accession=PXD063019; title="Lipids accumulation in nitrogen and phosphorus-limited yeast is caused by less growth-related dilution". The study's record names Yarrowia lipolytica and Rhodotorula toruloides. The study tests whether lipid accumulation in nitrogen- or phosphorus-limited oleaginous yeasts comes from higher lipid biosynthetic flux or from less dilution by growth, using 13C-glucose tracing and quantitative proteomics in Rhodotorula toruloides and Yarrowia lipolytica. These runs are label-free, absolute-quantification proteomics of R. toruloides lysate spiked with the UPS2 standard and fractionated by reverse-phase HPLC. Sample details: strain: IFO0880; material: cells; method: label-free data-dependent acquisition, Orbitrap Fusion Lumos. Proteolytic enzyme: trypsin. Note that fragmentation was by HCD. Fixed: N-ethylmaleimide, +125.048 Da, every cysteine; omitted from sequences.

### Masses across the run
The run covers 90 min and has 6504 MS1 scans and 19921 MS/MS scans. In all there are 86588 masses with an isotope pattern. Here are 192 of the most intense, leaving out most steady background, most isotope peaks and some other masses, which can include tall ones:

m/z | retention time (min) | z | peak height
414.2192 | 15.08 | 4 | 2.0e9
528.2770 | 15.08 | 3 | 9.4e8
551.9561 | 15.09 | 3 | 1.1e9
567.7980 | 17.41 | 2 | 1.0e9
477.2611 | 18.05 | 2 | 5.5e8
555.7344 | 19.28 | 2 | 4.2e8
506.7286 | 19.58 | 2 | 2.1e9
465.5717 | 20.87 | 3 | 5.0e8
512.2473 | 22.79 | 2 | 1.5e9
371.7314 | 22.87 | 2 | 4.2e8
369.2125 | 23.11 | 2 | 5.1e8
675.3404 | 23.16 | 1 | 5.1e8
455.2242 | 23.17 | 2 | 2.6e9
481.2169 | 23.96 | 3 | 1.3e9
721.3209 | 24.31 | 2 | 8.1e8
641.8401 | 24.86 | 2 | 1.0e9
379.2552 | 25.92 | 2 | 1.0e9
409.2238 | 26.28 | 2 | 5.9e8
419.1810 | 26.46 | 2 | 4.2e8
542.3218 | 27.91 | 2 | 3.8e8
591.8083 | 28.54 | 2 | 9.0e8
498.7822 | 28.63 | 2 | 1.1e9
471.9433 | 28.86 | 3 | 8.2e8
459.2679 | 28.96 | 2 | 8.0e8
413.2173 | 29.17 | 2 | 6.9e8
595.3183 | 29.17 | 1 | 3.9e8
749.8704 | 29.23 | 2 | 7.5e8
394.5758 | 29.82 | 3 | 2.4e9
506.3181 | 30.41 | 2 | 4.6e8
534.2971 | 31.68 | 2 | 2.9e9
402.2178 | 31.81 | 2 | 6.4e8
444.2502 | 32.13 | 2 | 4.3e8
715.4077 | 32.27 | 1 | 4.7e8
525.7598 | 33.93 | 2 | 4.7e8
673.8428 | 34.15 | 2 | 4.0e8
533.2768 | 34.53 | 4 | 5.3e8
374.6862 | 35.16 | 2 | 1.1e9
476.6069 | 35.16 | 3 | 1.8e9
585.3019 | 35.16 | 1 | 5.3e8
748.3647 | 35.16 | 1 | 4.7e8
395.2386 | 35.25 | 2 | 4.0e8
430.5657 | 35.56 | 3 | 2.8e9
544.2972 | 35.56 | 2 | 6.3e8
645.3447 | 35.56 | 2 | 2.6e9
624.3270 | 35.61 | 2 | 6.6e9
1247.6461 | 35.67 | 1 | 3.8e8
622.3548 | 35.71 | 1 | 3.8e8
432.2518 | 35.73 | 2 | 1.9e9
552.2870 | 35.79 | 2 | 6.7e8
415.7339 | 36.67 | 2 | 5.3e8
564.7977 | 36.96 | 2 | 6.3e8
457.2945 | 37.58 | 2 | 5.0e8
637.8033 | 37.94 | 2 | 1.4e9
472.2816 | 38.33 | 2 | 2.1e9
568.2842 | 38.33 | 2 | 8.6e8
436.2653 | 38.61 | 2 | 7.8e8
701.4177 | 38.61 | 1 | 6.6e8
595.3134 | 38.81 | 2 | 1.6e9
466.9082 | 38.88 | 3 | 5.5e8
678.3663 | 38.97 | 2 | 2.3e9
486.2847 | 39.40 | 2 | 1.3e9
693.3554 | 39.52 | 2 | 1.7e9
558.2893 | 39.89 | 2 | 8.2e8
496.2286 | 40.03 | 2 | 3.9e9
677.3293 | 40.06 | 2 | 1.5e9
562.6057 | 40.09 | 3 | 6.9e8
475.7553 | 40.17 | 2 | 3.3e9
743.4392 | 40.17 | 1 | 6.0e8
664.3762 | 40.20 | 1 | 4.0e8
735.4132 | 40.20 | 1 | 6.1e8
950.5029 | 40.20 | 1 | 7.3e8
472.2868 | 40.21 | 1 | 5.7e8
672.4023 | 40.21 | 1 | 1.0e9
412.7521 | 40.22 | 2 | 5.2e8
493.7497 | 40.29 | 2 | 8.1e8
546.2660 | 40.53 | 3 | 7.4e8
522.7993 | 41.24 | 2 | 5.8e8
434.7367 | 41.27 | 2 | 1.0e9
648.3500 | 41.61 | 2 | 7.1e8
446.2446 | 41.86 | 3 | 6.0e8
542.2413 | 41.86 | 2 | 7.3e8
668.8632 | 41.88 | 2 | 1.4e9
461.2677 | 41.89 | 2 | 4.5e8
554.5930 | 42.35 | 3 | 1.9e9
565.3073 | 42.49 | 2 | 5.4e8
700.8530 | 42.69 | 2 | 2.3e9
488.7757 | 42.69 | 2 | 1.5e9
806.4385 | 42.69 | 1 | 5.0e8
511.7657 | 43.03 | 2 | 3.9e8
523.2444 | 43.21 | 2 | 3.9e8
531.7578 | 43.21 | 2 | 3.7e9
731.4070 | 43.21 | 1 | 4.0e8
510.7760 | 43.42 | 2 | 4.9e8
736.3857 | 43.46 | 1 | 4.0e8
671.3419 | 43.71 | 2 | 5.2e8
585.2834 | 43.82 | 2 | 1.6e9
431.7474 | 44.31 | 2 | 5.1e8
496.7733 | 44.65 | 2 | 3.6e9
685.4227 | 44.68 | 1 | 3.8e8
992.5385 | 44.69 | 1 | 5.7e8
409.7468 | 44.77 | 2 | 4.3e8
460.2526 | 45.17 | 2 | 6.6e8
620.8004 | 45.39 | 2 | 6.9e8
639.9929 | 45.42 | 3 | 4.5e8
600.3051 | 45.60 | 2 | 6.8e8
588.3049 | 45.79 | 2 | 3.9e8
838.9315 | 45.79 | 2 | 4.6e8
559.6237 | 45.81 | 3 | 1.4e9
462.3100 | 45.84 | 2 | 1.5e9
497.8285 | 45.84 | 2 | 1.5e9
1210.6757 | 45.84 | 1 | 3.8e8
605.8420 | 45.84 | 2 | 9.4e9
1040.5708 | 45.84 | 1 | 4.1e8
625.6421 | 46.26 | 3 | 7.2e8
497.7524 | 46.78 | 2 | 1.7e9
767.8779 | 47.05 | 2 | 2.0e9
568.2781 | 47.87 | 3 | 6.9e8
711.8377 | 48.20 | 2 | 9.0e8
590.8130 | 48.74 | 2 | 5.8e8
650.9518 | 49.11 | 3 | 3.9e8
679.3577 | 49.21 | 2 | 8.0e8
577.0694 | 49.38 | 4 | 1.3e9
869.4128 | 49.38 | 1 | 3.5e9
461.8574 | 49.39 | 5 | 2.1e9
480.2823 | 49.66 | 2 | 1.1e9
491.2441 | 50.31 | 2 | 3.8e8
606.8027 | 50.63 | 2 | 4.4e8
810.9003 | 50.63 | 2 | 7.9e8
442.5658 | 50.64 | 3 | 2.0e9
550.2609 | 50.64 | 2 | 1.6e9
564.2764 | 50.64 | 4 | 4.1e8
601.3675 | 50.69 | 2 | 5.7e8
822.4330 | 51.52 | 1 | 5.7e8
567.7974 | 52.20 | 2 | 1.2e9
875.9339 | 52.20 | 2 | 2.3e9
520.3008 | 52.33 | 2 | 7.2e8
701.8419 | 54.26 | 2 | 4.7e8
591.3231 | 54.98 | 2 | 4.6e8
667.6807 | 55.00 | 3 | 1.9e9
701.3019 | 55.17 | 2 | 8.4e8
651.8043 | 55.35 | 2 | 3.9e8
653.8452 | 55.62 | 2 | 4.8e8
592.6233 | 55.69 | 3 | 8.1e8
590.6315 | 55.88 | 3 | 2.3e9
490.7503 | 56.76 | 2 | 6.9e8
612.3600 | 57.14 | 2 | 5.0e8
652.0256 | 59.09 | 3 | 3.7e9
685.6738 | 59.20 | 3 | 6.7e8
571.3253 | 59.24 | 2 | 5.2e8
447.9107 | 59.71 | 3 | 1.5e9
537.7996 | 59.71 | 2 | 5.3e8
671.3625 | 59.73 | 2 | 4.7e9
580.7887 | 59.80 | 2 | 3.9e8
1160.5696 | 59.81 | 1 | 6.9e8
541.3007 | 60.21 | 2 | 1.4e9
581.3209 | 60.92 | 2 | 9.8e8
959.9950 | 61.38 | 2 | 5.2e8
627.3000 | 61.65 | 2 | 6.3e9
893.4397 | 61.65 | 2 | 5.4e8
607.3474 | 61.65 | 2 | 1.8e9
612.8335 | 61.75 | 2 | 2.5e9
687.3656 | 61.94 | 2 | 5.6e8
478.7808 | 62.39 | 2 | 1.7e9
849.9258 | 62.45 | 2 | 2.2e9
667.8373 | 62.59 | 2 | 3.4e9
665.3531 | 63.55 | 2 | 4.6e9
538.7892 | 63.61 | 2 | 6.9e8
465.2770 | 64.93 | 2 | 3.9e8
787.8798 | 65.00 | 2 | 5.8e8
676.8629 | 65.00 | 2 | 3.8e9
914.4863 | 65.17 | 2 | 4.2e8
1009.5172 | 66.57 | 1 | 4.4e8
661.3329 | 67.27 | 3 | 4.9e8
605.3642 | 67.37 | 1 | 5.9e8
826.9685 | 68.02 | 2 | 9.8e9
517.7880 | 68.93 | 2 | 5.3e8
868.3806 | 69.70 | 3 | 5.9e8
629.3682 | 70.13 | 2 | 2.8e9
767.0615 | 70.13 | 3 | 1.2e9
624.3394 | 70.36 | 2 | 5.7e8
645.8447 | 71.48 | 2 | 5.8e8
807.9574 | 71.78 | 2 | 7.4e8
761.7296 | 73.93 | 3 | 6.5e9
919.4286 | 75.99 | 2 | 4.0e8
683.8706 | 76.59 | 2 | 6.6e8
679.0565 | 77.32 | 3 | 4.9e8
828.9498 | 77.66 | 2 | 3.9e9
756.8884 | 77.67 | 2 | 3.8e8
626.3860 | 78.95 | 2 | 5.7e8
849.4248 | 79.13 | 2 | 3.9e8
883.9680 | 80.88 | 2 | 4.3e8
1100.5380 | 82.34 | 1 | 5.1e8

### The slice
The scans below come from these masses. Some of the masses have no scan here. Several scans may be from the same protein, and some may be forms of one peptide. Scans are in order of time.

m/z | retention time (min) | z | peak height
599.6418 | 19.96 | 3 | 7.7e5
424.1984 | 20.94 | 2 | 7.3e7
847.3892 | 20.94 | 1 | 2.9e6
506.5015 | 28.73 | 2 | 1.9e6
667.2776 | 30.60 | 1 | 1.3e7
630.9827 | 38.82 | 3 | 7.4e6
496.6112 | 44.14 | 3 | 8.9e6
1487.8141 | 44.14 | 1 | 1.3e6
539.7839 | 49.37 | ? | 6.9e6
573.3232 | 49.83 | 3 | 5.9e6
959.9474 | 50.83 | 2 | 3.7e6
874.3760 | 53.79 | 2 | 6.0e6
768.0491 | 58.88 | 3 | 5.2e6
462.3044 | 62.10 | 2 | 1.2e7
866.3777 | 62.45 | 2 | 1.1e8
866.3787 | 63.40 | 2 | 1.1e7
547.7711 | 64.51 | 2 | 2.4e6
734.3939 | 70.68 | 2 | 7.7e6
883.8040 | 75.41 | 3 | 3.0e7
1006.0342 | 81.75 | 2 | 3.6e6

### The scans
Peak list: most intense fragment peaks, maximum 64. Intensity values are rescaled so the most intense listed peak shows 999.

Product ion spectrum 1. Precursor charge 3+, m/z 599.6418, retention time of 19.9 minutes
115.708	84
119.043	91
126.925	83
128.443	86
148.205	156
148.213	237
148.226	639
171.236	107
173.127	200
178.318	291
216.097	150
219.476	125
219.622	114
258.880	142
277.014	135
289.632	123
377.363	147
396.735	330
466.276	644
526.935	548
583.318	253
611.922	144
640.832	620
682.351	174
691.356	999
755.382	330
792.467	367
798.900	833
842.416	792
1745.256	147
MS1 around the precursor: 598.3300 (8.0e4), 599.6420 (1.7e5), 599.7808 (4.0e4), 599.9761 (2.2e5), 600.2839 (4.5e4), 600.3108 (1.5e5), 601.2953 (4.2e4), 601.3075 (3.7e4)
Sequence: LSSQTDSNATPTKPPPR (0.99)
From: NUDE domain-containing protein (AAT19DRAFT_14462, A0A2T0ABR4)
Matched peaks:
y13 2+ 691.36
y15 2+ 798.90
y16 2+ 842.42
y4 466.28
y12 2+ 640.83
y7 792.47
y7 2+ 396.74
y14 2+ 755.38
y11 2+ 583.32
a2 173.13
y13-H2O 2+ 682.35
int SQ 216.10

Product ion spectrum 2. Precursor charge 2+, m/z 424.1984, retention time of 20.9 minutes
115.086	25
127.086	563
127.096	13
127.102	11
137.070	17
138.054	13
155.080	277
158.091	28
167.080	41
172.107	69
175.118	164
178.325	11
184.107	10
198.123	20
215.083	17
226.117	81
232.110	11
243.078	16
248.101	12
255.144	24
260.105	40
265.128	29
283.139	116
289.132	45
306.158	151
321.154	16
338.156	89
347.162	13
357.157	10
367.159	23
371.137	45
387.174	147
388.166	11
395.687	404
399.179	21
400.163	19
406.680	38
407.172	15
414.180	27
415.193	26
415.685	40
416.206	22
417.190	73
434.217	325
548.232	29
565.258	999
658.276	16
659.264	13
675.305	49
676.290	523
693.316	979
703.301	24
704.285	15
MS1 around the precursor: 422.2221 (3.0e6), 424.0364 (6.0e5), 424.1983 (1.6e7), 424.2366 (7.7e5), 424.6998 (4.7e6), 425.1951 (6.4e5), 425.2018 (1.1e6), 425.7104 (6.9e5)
Sequence: GPQMQMR (0.99)
From: Protein transport protein Sec61 subunit beta (FGENESH: predicted gene_10.76, A0A061AF36)
Matched peaks:
y4 565.26
y5 693.32
a2 127.09
y5-NH3 676.29
y6 2+ 395.69
y3 434.22
b2 155.08
y1 175.12
y2 306.16
y6-NH3 2+ 387.17
b3 283.14
int PQ 226.12
y3-NH3 417.19
y2-NH3 289.13
int QM 260.11
parent-NH3 2+ 415.69
b3-H2O 265.13
y4-NH3 548.23
y1-NH3 158.09
b4 414.18
parent-H2O 2+ 415.19
a3 255.14
y3-H2O 416.21
int PQ-CO 198.12
b2-H2O 137.07
y5 2+ 347.16
int QM-CO 232.11
int QMQ 388.17
int PQM 357.16

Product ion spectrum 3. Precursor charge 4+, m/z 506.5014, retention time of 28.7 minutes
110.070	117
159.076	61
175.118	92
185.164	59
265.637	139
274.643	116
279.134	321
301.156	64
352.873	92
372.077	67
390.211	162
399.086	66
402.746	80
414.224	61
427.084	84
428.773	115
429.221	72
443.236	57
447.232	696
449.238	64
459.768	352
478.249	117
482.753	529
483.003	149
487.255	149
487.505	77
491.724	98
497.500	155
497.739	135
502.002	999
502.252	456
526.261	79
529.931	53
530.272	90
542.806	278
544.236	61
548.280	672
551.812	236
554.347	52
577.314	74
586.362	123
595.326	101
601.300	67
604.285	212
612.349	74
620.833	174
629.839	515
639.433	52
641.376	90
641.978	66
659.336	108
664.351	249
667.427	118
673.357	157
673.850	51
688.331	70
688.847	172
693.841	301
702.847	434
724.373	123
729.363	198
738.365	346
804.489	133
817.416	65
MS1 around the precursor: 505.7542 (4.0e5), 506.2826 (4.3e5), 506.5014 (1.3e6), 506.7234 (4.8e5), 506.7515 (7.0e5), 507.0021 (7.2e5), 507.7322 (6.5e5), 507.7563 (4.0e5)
Sequence: none found

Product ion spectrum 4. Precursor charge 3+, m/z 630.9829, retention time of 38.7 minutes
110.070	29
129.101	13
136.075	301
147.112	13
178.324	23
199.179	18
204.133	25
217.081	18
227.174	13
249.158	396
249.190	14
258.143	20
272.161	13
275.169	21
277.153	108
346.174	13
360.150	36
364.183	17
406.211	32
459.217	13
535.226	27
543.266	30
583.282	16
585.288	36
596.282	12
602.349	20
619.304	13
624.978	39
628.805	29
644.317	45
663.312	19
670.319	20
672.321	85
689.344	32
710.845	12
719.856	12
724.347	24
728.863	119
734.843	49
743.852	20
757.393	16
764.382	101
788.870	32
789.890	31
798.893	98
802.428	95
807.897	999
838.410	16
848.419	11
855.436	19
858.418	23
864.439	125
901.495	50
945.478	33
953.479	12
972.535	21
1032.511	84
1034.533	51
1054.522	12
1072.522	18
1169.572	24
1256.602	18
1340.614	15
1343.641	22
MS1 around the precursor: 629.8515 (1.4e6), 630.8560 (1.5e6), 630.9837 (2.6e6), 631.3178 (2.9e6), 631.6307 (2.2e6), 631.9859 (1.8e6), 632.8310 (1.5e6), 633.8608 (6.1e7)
Sequence: YLSALSSHSSTITHMQK (0.99)
From: NUDE domain-containing protein (AAT19DRAFT_14462, A0A2T0ABR4)
Matched peaks:
y15 2+ 807.90
a2 249.16
immonium Y 136.08
y16 2+ 864.44
y13 2+ 728.86
b2 277.15
y14 2+ 764.38
y15-H2O 2+ 798.89
y12 2+ 672.32
y9 1032.51
y5 644.32
parent-H2O 3+ 624.98
y10 2+ 585.29
y8 945.48
y3 406.21
y4 543.27
y11 2+ 628.81
immonium H 110.07
y10 1169.57
y12 1343.64
y2 275.17
y2-NH3 258.14
y16-H2O 2+ 855.44
y12-H2O 2+ 663.31
y11 1256.60
b3 364.18
int LSA 272.16
y1 147.11
y1-H2O 129.10
b3-H2O 346.17
y13-H2O 2+ 719.86

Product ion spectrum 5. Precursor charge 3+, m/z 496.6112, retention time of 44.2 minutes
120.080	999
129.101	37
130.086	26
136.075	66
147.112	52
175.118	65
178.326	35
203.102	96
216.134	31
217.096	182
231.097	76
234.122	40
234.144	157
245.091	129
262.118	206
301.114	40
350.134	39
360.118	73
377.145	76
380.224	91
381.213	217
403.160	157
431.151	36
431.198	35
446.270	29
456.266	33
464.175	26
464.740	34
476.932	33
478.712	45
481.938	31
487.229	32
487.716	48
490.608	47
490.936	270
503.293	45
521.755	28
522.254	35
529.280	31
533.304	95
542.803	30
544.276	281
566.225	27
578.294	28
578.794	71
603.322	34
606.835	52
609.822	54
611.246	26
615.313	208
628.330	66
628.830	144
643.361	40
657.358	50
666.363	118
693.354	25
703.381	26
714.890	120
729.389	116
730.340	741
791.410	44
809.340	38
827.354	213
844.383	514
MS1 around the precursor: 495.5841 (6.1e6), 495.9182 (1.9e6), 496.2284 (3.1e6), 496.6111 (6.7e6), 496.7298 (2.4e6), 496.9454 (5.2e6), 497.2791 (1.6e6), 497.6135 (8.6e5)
Sequence: RLWFRPEVQTR (0.99)
From: BY PROTMAP: gi|472587995|gb|EMS25491.1| mitochondrial ribosomal small-subunit protein Mrp51 [Rhodosporidium toruloides NP11] gi|647401502|emb|CDR47792.1| RHTO0S15e01926g1_1 [Rhodosporidium toruloides] (FGENESH: predicted gene_7.453, A0A0K3CHU2)
Matched peaks:
immonium F 120.08
parent-NH3 3+ 490.94
y5-NH3 615.31
y10 2+ 666.36
y6 729.39
b5 2+ 380.22
y1 175.12
y9 2+ 609.82
b9 2+ 606.84
b10 2+ 657.36
parent-H2O 3+ 490.61
y4 503.29
b3 456.27
b8 2+ 542.80
Further peaks fit a co-eluting peptide: FNDAYFSK (2+), giving y1 147.11, y2 234.14, b2 262.12, b3 377.15, y3 381.21, y4 544.28, b5 611.25, y6 730.34, y7 844.38

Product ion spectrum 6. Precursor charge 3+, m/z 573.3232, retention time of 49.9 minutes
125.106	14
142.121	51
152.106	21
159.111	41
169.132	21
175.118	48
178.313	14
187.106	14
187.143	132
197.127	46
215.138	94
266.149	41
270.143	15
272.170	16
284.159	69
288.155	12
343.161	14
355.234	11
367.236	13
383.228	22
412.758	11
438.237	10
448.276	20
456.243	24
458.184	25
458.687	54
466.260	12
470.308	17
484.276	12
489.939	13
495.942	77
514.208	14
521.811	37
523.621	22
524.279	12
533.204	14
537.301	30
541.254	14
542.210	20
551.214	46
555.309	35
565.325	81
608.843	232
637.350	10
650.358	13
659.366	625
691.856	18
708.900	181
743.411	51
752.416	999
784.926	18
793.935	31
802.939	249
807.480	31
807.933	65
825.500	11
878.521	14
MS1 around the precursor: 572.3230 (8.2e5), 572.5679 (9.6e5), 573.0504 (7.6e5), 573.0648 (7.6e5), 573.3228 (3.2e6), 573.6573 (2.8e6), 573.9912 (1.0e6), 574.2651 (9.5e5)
Sequence: LTSVTSSFAPTRPVVR (0.99)
From: Structure-specific endonuclease subunit SLX4 (AAT19DRAFT_14520, A0A2T0A833)
Matched peaks:
y14 2+ 752.42
y12 2+ 659.37
y15 2+ 802.94
y11 2+ 608.84
y13 2+ 708.90
a2 187.14
b2 215.14
y10 2+ 565.33
b3-H2O 284.16
y14-H2O 2+ 743.41
y1 175.12
b2-H2O 197.13
int SV-CO 159.11
y9 2+ 521.81
y7-NH3 807.48
y15-H2O 2+ 793.94
b4-H2O 383.23
y8 2+ 448.28
y4 470.31
int APT 270.14
y8-NH3 878.52
int SV 187.11
y12-H2O 2+ 650.36
int TSV 288.16
b5-H2O 484.28
y7 2+ 412.76

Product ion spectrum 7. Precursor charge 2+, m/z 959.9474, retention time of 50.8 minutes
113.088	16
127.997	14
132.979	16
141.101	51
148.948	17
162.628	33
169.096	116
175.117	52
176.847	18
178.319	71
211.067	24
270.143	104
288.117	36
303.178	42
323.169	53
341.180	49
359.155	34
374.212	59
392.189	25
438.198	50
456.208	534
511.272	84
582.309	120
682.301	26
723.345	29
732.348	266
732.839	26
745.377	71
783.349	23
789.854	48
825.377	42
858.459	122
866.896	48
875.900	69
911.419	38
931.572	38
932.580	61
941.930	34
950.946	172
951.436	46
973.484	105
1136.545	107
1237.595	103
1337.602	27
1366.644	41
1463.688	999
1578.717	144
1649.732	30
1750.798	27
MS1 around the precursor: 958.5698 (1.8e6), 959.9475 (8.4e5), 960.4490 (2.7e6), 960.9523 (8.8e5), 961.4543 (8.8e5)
Sequence: PATADPETYDLYAHAQR (0.99)
From: BY PROTMAP: gi|472587995|gb|EMS25491.1| mitochondrial ribosomal small-subunit protein Mrp51 [Rhodosporidium toruloides NP11] gi|647401502|emb|CDR47792.1| RHTO0S15e01926g1_1 [Rhodosporidium toruloides] (FGENESH: predicted gene_7.453, A0A0K3CHU2)
Matched peaks:
y12 1463.69
b5 456.21
y12 2+ 732.35
parent-H2O 2+ 950.95
y13 1578.72
y7 858.46
y5 582.31
b2 169.10
y9 1136.55
y8 973.48
b3 270.14
y10 1237.60
y4 511.27
y6 745.38
y15 2+ 875.90
y3 374.21
b4-H2O 323.17
y1 175.12
a2 141.10
b5-H2O 438.20
b4 341.18
y13 2+ 789.85
y15-H2O 2+ 866.90
parent-NH3 2+ 951.44
y2 303.18
y14 2+ 825.38
y11 1366.64
y16 2+ 911.42
int TAD 288.12
int ATAD 359.16
y14 1649.73
y12-H2O 2+ 723.35
y15 1750.80
b12 1337.60
b7 682.30
b8 783.35

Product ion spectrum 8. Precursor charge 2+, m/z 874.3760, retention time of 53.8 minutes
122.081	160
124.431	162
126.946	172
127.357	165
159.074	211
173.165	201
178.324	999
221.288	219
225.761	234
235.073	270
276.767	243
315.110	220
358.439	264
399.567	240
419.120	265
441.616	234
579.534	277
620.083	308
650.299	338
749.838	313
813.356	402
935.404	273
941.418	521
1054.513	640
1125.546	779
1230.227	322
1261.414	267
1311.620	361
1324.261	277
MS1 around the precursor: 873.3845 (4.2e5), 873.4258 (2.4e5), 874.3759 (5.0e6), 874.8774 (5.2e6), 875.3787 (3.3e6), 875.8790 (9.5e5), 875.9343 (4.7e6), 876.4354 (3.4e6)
Sequence: SM(+15.99)DSWALQYTADESK (0.99)
From: Eukaryotic translation initiation factor 2A (FGENESH: predicted gene_2.535, A0A0K3CAE2)
Matched peaks:
y10 1125.55
y9 1054.51
y8 941.42
y7 813.36
y11 1311.62
y6 650.30
b8 935.40
b2 235.07
b4-H2O 419.12

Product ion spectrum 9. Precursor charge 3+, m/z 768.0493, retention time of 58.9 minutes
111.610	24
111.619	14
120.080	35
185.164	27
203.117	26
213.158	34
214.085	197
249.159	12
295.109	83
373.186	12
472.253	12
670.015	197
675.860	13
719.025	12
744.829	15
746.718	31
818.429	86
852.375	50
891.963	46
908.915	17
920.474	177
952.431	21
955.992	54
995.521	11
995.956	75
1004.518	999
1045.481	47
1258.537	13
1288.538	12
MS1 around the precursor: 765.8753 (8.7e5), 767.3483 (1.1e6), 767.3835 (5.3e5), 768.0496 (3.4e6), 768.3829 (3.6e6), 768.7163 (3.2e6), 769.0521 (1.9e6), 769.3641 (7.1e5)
Sequence: FM(+15.99)PAGFVGEIQQPGRENVPGR (0.90)
From: BY PROTMAP: gi|472587995|gb|EMS25491.1| mitochondrial ribosomal small-subunit protein Mrp51 [Rhodosporidium toruloides NP11] gi|647401502|emb|CDR47792.1| RHTO0S15e01926g1_1 [Rhodosporidium toruloides] (FGENESH: predicted gene_7.453, A0A0K3CHU2)
Matched peaks:
y19 2+ 1004.52
y19 3+ 670.02
y17 2+ 920.47
y15 2+ 818.43
b2 295.11
y18 2+ 955.99
y16 2+ 891.96
immonium F 120.08
parent-CH4SO 3+ 746.72
y12 2+ 675.86
int PAGFV 472.25
int PAGF 373.19
y20 3+ 719.03
y19-H2O 2+ 995.52

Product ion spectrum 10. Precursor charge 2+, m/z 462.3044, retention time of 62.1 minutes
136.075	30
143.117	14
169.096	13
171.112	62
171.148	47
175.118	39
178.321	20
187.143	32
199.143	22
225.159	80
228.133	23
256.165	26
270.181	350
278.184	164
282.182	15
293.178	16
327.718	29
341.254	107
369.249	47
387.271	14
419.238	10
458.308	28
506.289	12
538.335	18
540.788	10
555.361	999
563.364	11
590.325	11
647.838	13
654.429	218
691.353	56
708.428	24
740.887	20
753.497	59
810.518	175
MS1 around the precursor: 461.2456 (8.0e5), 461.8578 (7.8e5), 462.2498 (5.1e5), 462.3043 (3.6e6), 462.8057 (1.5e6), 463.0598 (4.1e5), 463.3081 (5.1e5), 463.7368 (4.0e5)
Sequence: LGVVPALVR (0.99)
From: Histone deacetylation protein Rxt3-domain containing protein (AAT19DRAFT_16766, A0A2T0A499)
Matched peaks:
y5 555.36
b3 270.18
y6 654.43
y8 810.52
y5 2+ 278.18
a4 341.25
b2 171.11
y7 753.50
b4 369.25
int VV-CO 171.15
y1 175.12
y6 2+ 327.72
y4 458.31
int GVV 256.17
int VV 199.14
y5-NH3 538.34
int PAL 282.18
a2 143.12
y3 387.27
int PA 169.10

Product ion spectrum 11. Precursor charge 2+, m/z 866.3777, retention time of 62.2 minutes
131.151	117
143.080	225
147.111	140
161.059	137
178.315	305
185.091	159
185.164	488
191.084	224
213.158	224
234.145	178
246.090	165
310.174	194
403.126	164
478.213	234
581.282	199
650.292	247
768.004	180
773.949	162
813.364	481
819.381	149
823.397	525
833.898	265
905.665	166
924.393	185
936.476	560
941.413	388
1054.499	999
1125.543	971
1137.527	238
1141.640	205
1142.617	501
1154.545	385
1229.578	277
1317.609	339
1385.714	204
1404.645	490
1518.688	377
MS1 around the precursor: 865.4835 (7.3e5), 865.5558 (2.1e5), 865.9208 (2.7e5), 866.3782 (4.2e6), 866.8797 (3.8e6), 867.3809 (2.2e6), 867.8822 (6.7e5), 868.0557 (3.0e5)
Relative to scan 8, the neutral mass is about 16.00 Da lighter. The peaks in common include that scan's y6, y7, y8, y9 and y10.
Sequence: SMDSWALQYTADESK (0.99)
From: Eukaryotic translation initiation factor 2A (FGENESH: predicted gene_2.535, A0A0K3CAE2)
Matched peaks:
y9 1054.50
y10 1125.54
y7 813.36
y8 941.41
y6 650.29
y4 478.21
a2 191.08
y8-NH3 924.39
y2 234.15
b4-H2O 403.13
y1 147.11

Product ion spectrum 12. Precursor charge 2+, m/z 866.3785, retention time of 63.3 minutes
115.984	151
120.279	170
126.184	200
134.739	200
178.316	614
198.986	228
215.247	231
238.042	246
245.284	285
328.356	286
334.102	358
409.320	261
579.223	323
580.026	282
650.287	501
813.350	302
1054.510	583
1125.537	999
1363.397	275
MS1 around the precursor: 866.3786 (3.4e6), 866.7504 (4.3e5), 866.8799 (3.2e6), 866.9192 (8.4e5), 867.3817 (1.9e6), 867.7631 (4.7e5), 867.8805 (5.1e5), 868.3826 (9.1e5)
The same precursor as scan 11. Shared peaks include that scan's y6, y7, y9 and y10.
Sequence: SMDSWALQYTADESK (0.90)
From: Eukaryotic translation initiation factor 2A (FGENESH: predicted gene_2.535, A0A0K3CAE2)
Matched peaks:
y10 1125.54
y9 1054.51
y6 650.29
b3 334.10
y7 813.35

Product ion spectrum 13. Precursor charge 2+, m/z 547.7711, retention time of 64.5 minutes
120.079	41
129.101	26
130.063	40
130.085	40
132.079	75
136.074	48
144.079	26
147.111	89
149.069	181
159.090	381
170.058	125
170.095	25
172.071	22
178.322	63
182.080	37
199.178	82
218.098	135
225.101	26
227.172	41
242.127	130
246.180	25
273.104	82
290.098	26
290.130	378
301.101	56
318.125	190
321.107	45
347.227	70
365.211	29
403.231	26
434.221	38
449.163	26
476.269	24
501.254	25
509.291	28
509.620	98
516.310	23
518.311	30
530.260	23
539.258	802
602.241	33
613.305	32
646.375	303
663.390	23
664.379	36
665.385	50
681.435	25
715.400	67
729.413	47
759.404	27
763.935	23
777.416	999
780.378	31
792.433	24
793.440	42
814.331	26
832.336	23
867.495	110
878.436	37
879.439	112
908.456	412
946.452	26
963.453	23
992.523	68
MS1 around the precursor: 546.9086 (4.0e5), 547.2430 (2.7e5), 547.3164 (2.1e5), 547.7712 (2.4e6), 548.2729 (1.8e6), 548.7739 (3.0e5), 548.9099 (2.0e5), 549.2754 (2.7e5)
Sequence: WMMGLETVK (0.99)
From: BY PROTMAP: gi|342321538|gb|EGU13471.1| Pirin domain-containing protein [Rhodotorula glutinis ATCC 204091] (FGENESH: predicted gene_8.289, A0A0K3CHY7)
Matched peaks:
y7 777.42
parent-NH3 2+ 539.26
y8 908.46
immonium W 159.09
a2 290.13
y6 646.38
b2 318.13
y1 147.11
y3 347.23
y1-NH3 130.09
y7-H2O 759.40
y1-H2O 129.10
b3 449.16
y2 246.18
y4 476.27

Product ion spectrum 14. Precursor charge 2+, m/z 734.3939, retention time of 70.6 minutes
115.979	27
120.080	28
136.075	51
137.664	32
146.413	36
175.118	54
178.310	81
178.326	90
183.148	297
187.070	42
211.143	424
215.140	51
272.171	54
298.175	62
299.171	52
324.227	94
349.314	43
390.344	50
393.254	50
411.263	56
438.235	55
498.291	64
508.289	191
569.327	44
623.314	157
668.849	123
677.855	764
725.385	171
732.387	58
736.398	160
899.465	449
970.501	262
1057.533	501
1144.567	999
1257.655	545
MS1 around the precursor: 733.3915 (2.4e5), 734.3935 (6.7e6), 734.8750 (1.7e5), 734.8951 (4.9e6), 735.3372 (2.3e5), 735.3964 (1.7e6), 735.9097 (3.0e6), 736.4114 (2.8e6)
Sequence: LPLSSAYIDGIYR (0.99)
From: BY PROTMAP: gi|342321538|gb|EGU13471.1| Pirin domain-containing protein [Rhodotorula glutinis ATCC 204091] (FGENESH: predicted gene_8.289, A0A0K3CHY7)
Matched peaks:
y10 1144.57
y12 2+ 677.86
y11 1257.66
y9 1057.53
y7 899.47
b2 211.14
a2 183.15
y8 970.50
y4 508.29
parent-H2O 2+ 725.39
y6 736.40
y5 623.31
y12-H2O 2+ 668.85
b3 324.23
b5 498.29
int PLS 298.18
b7 732.39
b4 411.26
y1 175.12
immonium Y 136.08
b4-H2O 393.25
b6 569.33

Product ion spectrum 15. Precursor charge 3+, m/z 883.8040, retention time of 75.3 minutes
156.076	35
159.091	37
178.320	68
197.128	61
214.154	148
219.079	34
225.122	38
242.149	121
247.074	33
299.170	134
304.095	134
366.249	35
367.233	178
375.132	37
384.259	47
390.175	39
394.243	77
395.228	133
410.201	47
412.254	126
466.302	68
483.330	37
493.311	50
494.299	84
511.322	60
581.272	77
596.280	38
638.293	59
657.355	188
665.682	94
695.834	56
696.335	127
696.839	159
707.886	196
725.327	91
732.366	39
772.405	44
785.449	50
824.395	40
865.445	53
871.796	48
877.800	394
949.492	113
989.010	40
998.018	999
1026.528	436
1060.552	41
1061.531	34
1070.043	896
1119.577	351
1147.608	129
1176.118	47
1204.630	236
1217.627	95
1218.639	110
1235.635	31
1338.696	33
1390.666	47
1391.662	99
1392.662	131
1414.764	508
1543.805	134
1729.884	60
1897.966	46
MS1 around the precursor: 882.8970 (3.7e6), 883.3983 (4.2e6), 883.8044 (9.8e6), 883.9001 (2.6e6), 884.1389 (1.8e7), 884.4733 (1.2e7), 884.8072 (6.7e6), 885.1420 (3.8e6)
Sequence: QLGLVSGPPAWEPVASFQKPENAVK (0.99)
From: Eukaryotic translation initiation factor 2A (FGENESH: predicted gene_2.535, A0A0K3CAE2)
Matched peaks:
y18 2+ 998.02
y20 2+ 1070.04
y13 1414.76
y19 2+ 1026.53
parent-H2O 3+ 877.80
y21 2+ 1119.58
y23 2+ 1204.63
y13 2+ 707.89
y6 657.36
a2 214.15
b3 299.17
y14 1543.81
b4-NH3 395.23
y10 1147.61
b4 412.25
b2 242.15
y17 2+ 949.49
y11 1218.64
b12-H2O 1217.63
b5-NH3 494.30
int PPAWE 581.27
b4-H2O 394.24
int PV 197.13
b5 511.32
y15 1729.88
y15 2+ 865.45
b5-H2O 493.31
y7 785.45
a4 384.26
y22 2+ 1176.12
y17 1897.97
y14 2+ 772.41
y18-H2O 2+ 989.01
b2-NH3 225.12
a5 483.33
immonium W 159.09
y20-NH3 2+ 1061.53
b12 1235.64

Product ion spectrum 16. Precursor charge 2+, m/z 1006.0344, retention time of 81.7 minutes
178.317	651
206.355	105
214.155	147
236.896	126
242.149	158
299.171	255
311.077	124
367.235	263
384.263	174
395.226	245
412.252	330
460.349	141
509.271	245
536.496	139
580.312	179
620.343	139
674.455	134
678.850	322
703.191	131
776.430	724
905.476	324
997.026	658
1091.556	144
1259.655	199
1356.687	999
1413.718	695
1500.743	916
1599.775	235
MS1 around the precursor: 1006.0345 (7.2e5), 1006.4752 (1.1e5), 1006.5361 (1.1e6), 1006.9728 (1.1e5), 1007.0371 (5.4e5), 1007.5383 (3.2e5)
Compared with scan 15, the neutral mass is about 638.34 Da lighter. Recurring here: scan 15's b2, b3 and b4. Moved by the same mass: that scan's y10 to 509.27 (y4 here), y11 to 580.31 (y5 here), y13 to 776.43 (y7 here), y14 to 905.48 (y8 here), y15 to 1091.56 (y9 here).
Sequence: QLGLVSGPPAWEPVASFQK (0.99)
From: Eukaryotic translation initiation factor 2A (FGENESH: predicted gene_2.535, A0A0K3CAE2)
Matched peaks:
y12 1356.69
y14 1500.74
y7 776.43
y13 1413.72
parent-H2O 2+ 997.03
b4 412.25
y8 905.48
y12 2+ 678.85
b3 299.17
b4-NH3 395.23
y4 509.27
y11 1259.66
y5 580.31
a4 384.26
b2 242.15
a2 214.16
y9 1091.56

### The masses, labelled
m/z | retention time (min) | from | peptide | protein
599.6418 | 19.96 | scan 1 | LSSQTDSNATPTKPPPR | NUDE domain-containing protein (A0A2T0ABR4)
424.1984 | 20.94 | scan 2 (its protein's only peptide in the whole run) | GPQMQMR | Protein transport protein Sec61 subunit beta (A0A061AF36) (rests on one peptide)
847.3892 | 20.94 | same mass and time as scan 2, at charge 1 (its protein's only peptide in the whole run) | GPQMQMR | Protein transport protein Sec61 subunit beta (A0A061AF36) (rests on one peptide)
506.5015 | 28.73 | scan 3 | unknown | -
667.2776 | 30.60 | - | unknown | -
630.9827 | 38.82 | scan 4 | YLSALSSHSSTITHMQK | NUDE domain-containing protein (A0A2T0ABR4)
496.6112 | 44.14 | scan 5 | RLWFRPEVQTR | BY PROTMAP: gi|472587995|gb|EMS25491.1| mitochondrial ribosomal small-subunit protein Mrp51 [Rhodosporidium toruloides NP11] gi|647401502|emb|CDR47792.1| RHTO0S15e01926g1_1 [Rhodosporidium toruloides] (A0A0K3CHU2)
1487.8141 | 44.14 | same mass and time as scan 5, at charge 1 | RLWFRPEVQTR | BY PROTMAP: gi|472587995|gb|EMS25491.1| mitochondrial ribosomal small-subunit protein Mrp51 [Rhodosporidium toruloides NP11] gi|647401502|emb|CDR47792.1| RHTO0S15e01926g1_1 [Rhodosporidium toruloides] (A0A0K3CHU2)
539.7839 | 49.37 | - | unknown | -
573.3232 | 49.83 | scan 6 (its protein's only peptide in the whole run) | LTSVTSSFAPTRPVVR | Structure-specific endonuclease subunit SLX4 (A0A2T0A833) (rests on one peptide)
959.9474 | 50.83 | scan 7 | PATADPETYDLYAHAQR | BY PROTMAP: gi|472587995|gb|EMS25491.1| mitochondrial ribosomal small-subunit protein Mrp51 [Rhodosporidium toruloides NP11] gi|647401502|emb|CDR47792.1| RHTO0S15e01926g1_1 [Rhodosporidium toruloides] (A0A0K3CHU2)
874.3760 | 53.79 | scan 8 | SM(+15.99)DSWALQYTADESK | Eukaryotic translation initiation factor 2A (A0A0K3CAE2)
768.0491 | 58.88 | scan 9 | FM(+15.99)PAGFVGEIQQPGRENVPGR | BY PROTMAP: gi|472587995|gb|EMS25491.1| mitochondrial ribosomal small-subunit protein Mrp51 [Rhodosporidium toruloides NP11] gi|647401502|emb|CDR47792.1| RHTO0S15e01926g1_1 [Rhodosporidium toruloides] (A0A0K3CHU2)
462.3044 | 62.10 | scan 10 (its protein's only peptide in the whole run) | LGVVPALVR | Histone deacetylation protein Rxt3-domain containing protein (A0A2T0A499) (rests on one peptide)
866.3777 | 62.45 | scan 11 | SMDSWALQYTADESK | Eukaryotic translation initiation factor 2A (A0A0K3CAE2)
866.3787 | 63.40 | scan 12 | SMDSWALQYTADESK | Eukaryotic translation initiation factor 2A (A0A0K3CAE2)
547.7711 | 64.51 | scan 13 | WMMGLETVK | BY PROTMAP: gi|342321538|gb|EGU13471.1| Pirin domain-containing protein [Rhodotorula glutinis ATCC 204091] (A0A0K3CHY7)
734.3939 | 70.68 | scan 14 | LPLSSAYIDGIYR | BY PROTMAP: gi|342321538|gb|EGU13471.1| Pirin domain-containing protein [Rhodotorula glutinis ATCC 204091] (A0A0K3CHY7)
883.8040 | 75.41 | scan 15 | QLGLVSGPPAWEPVASFQKPENAVK | Eukaryotic translation initiation factor 2A (A0A0K3CAE2)
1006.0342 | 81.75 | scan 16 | QLGLVSGPPAWEPVASFQK | Eukaryotic translation initiation factor 2A (A0A0K3CAE2)

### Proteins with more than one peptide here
- Scans 1 and 4: 2 peptides of NUDE domain-containing protein (AAT19DRAFT_14462, A0A2T0ABR4). These scans cover residues 81-97 and 193-209 of its 625 residues.
- Scans 5, 7 and 9: 3 peptides of BY PROTMAP: gi|472587995|gb|EMS25491.1| mitochondrial ribosomal small-subunit protein Mrp51 [Rhodosporidium toruloides NP11] gi|647401502|emb|CDR47792.1| RHTO0S15e01926g1_1 [Rhodosporidium toruloides] (FGENESH: predicted gene_7.453, A0A0K3CHU2). These scans cover residues 118-149 and 251-267 of its 593 residues.
- Scans 8, 11, 12, 15 and 16: 3 peptides of Eukaryotic translation initiation factor 2A (FGENESH: predicted gene_2.535, A0A0K3CAE2). These scans cover residues 15-39 and 126-140 of its 622 residues.
- Scans 13 and 14: 2 peptides of BY PROTMAP: gi|342321538|gb|EGU13471.1| Pirin domain-containing protein [Rhodotorula glutinis ATCC 204091] (FGENESH: predicted gene_8.289, A0A0K3CHY7). These scans cover residues 1346-1354 and 1476-1488 of its 1845 residues.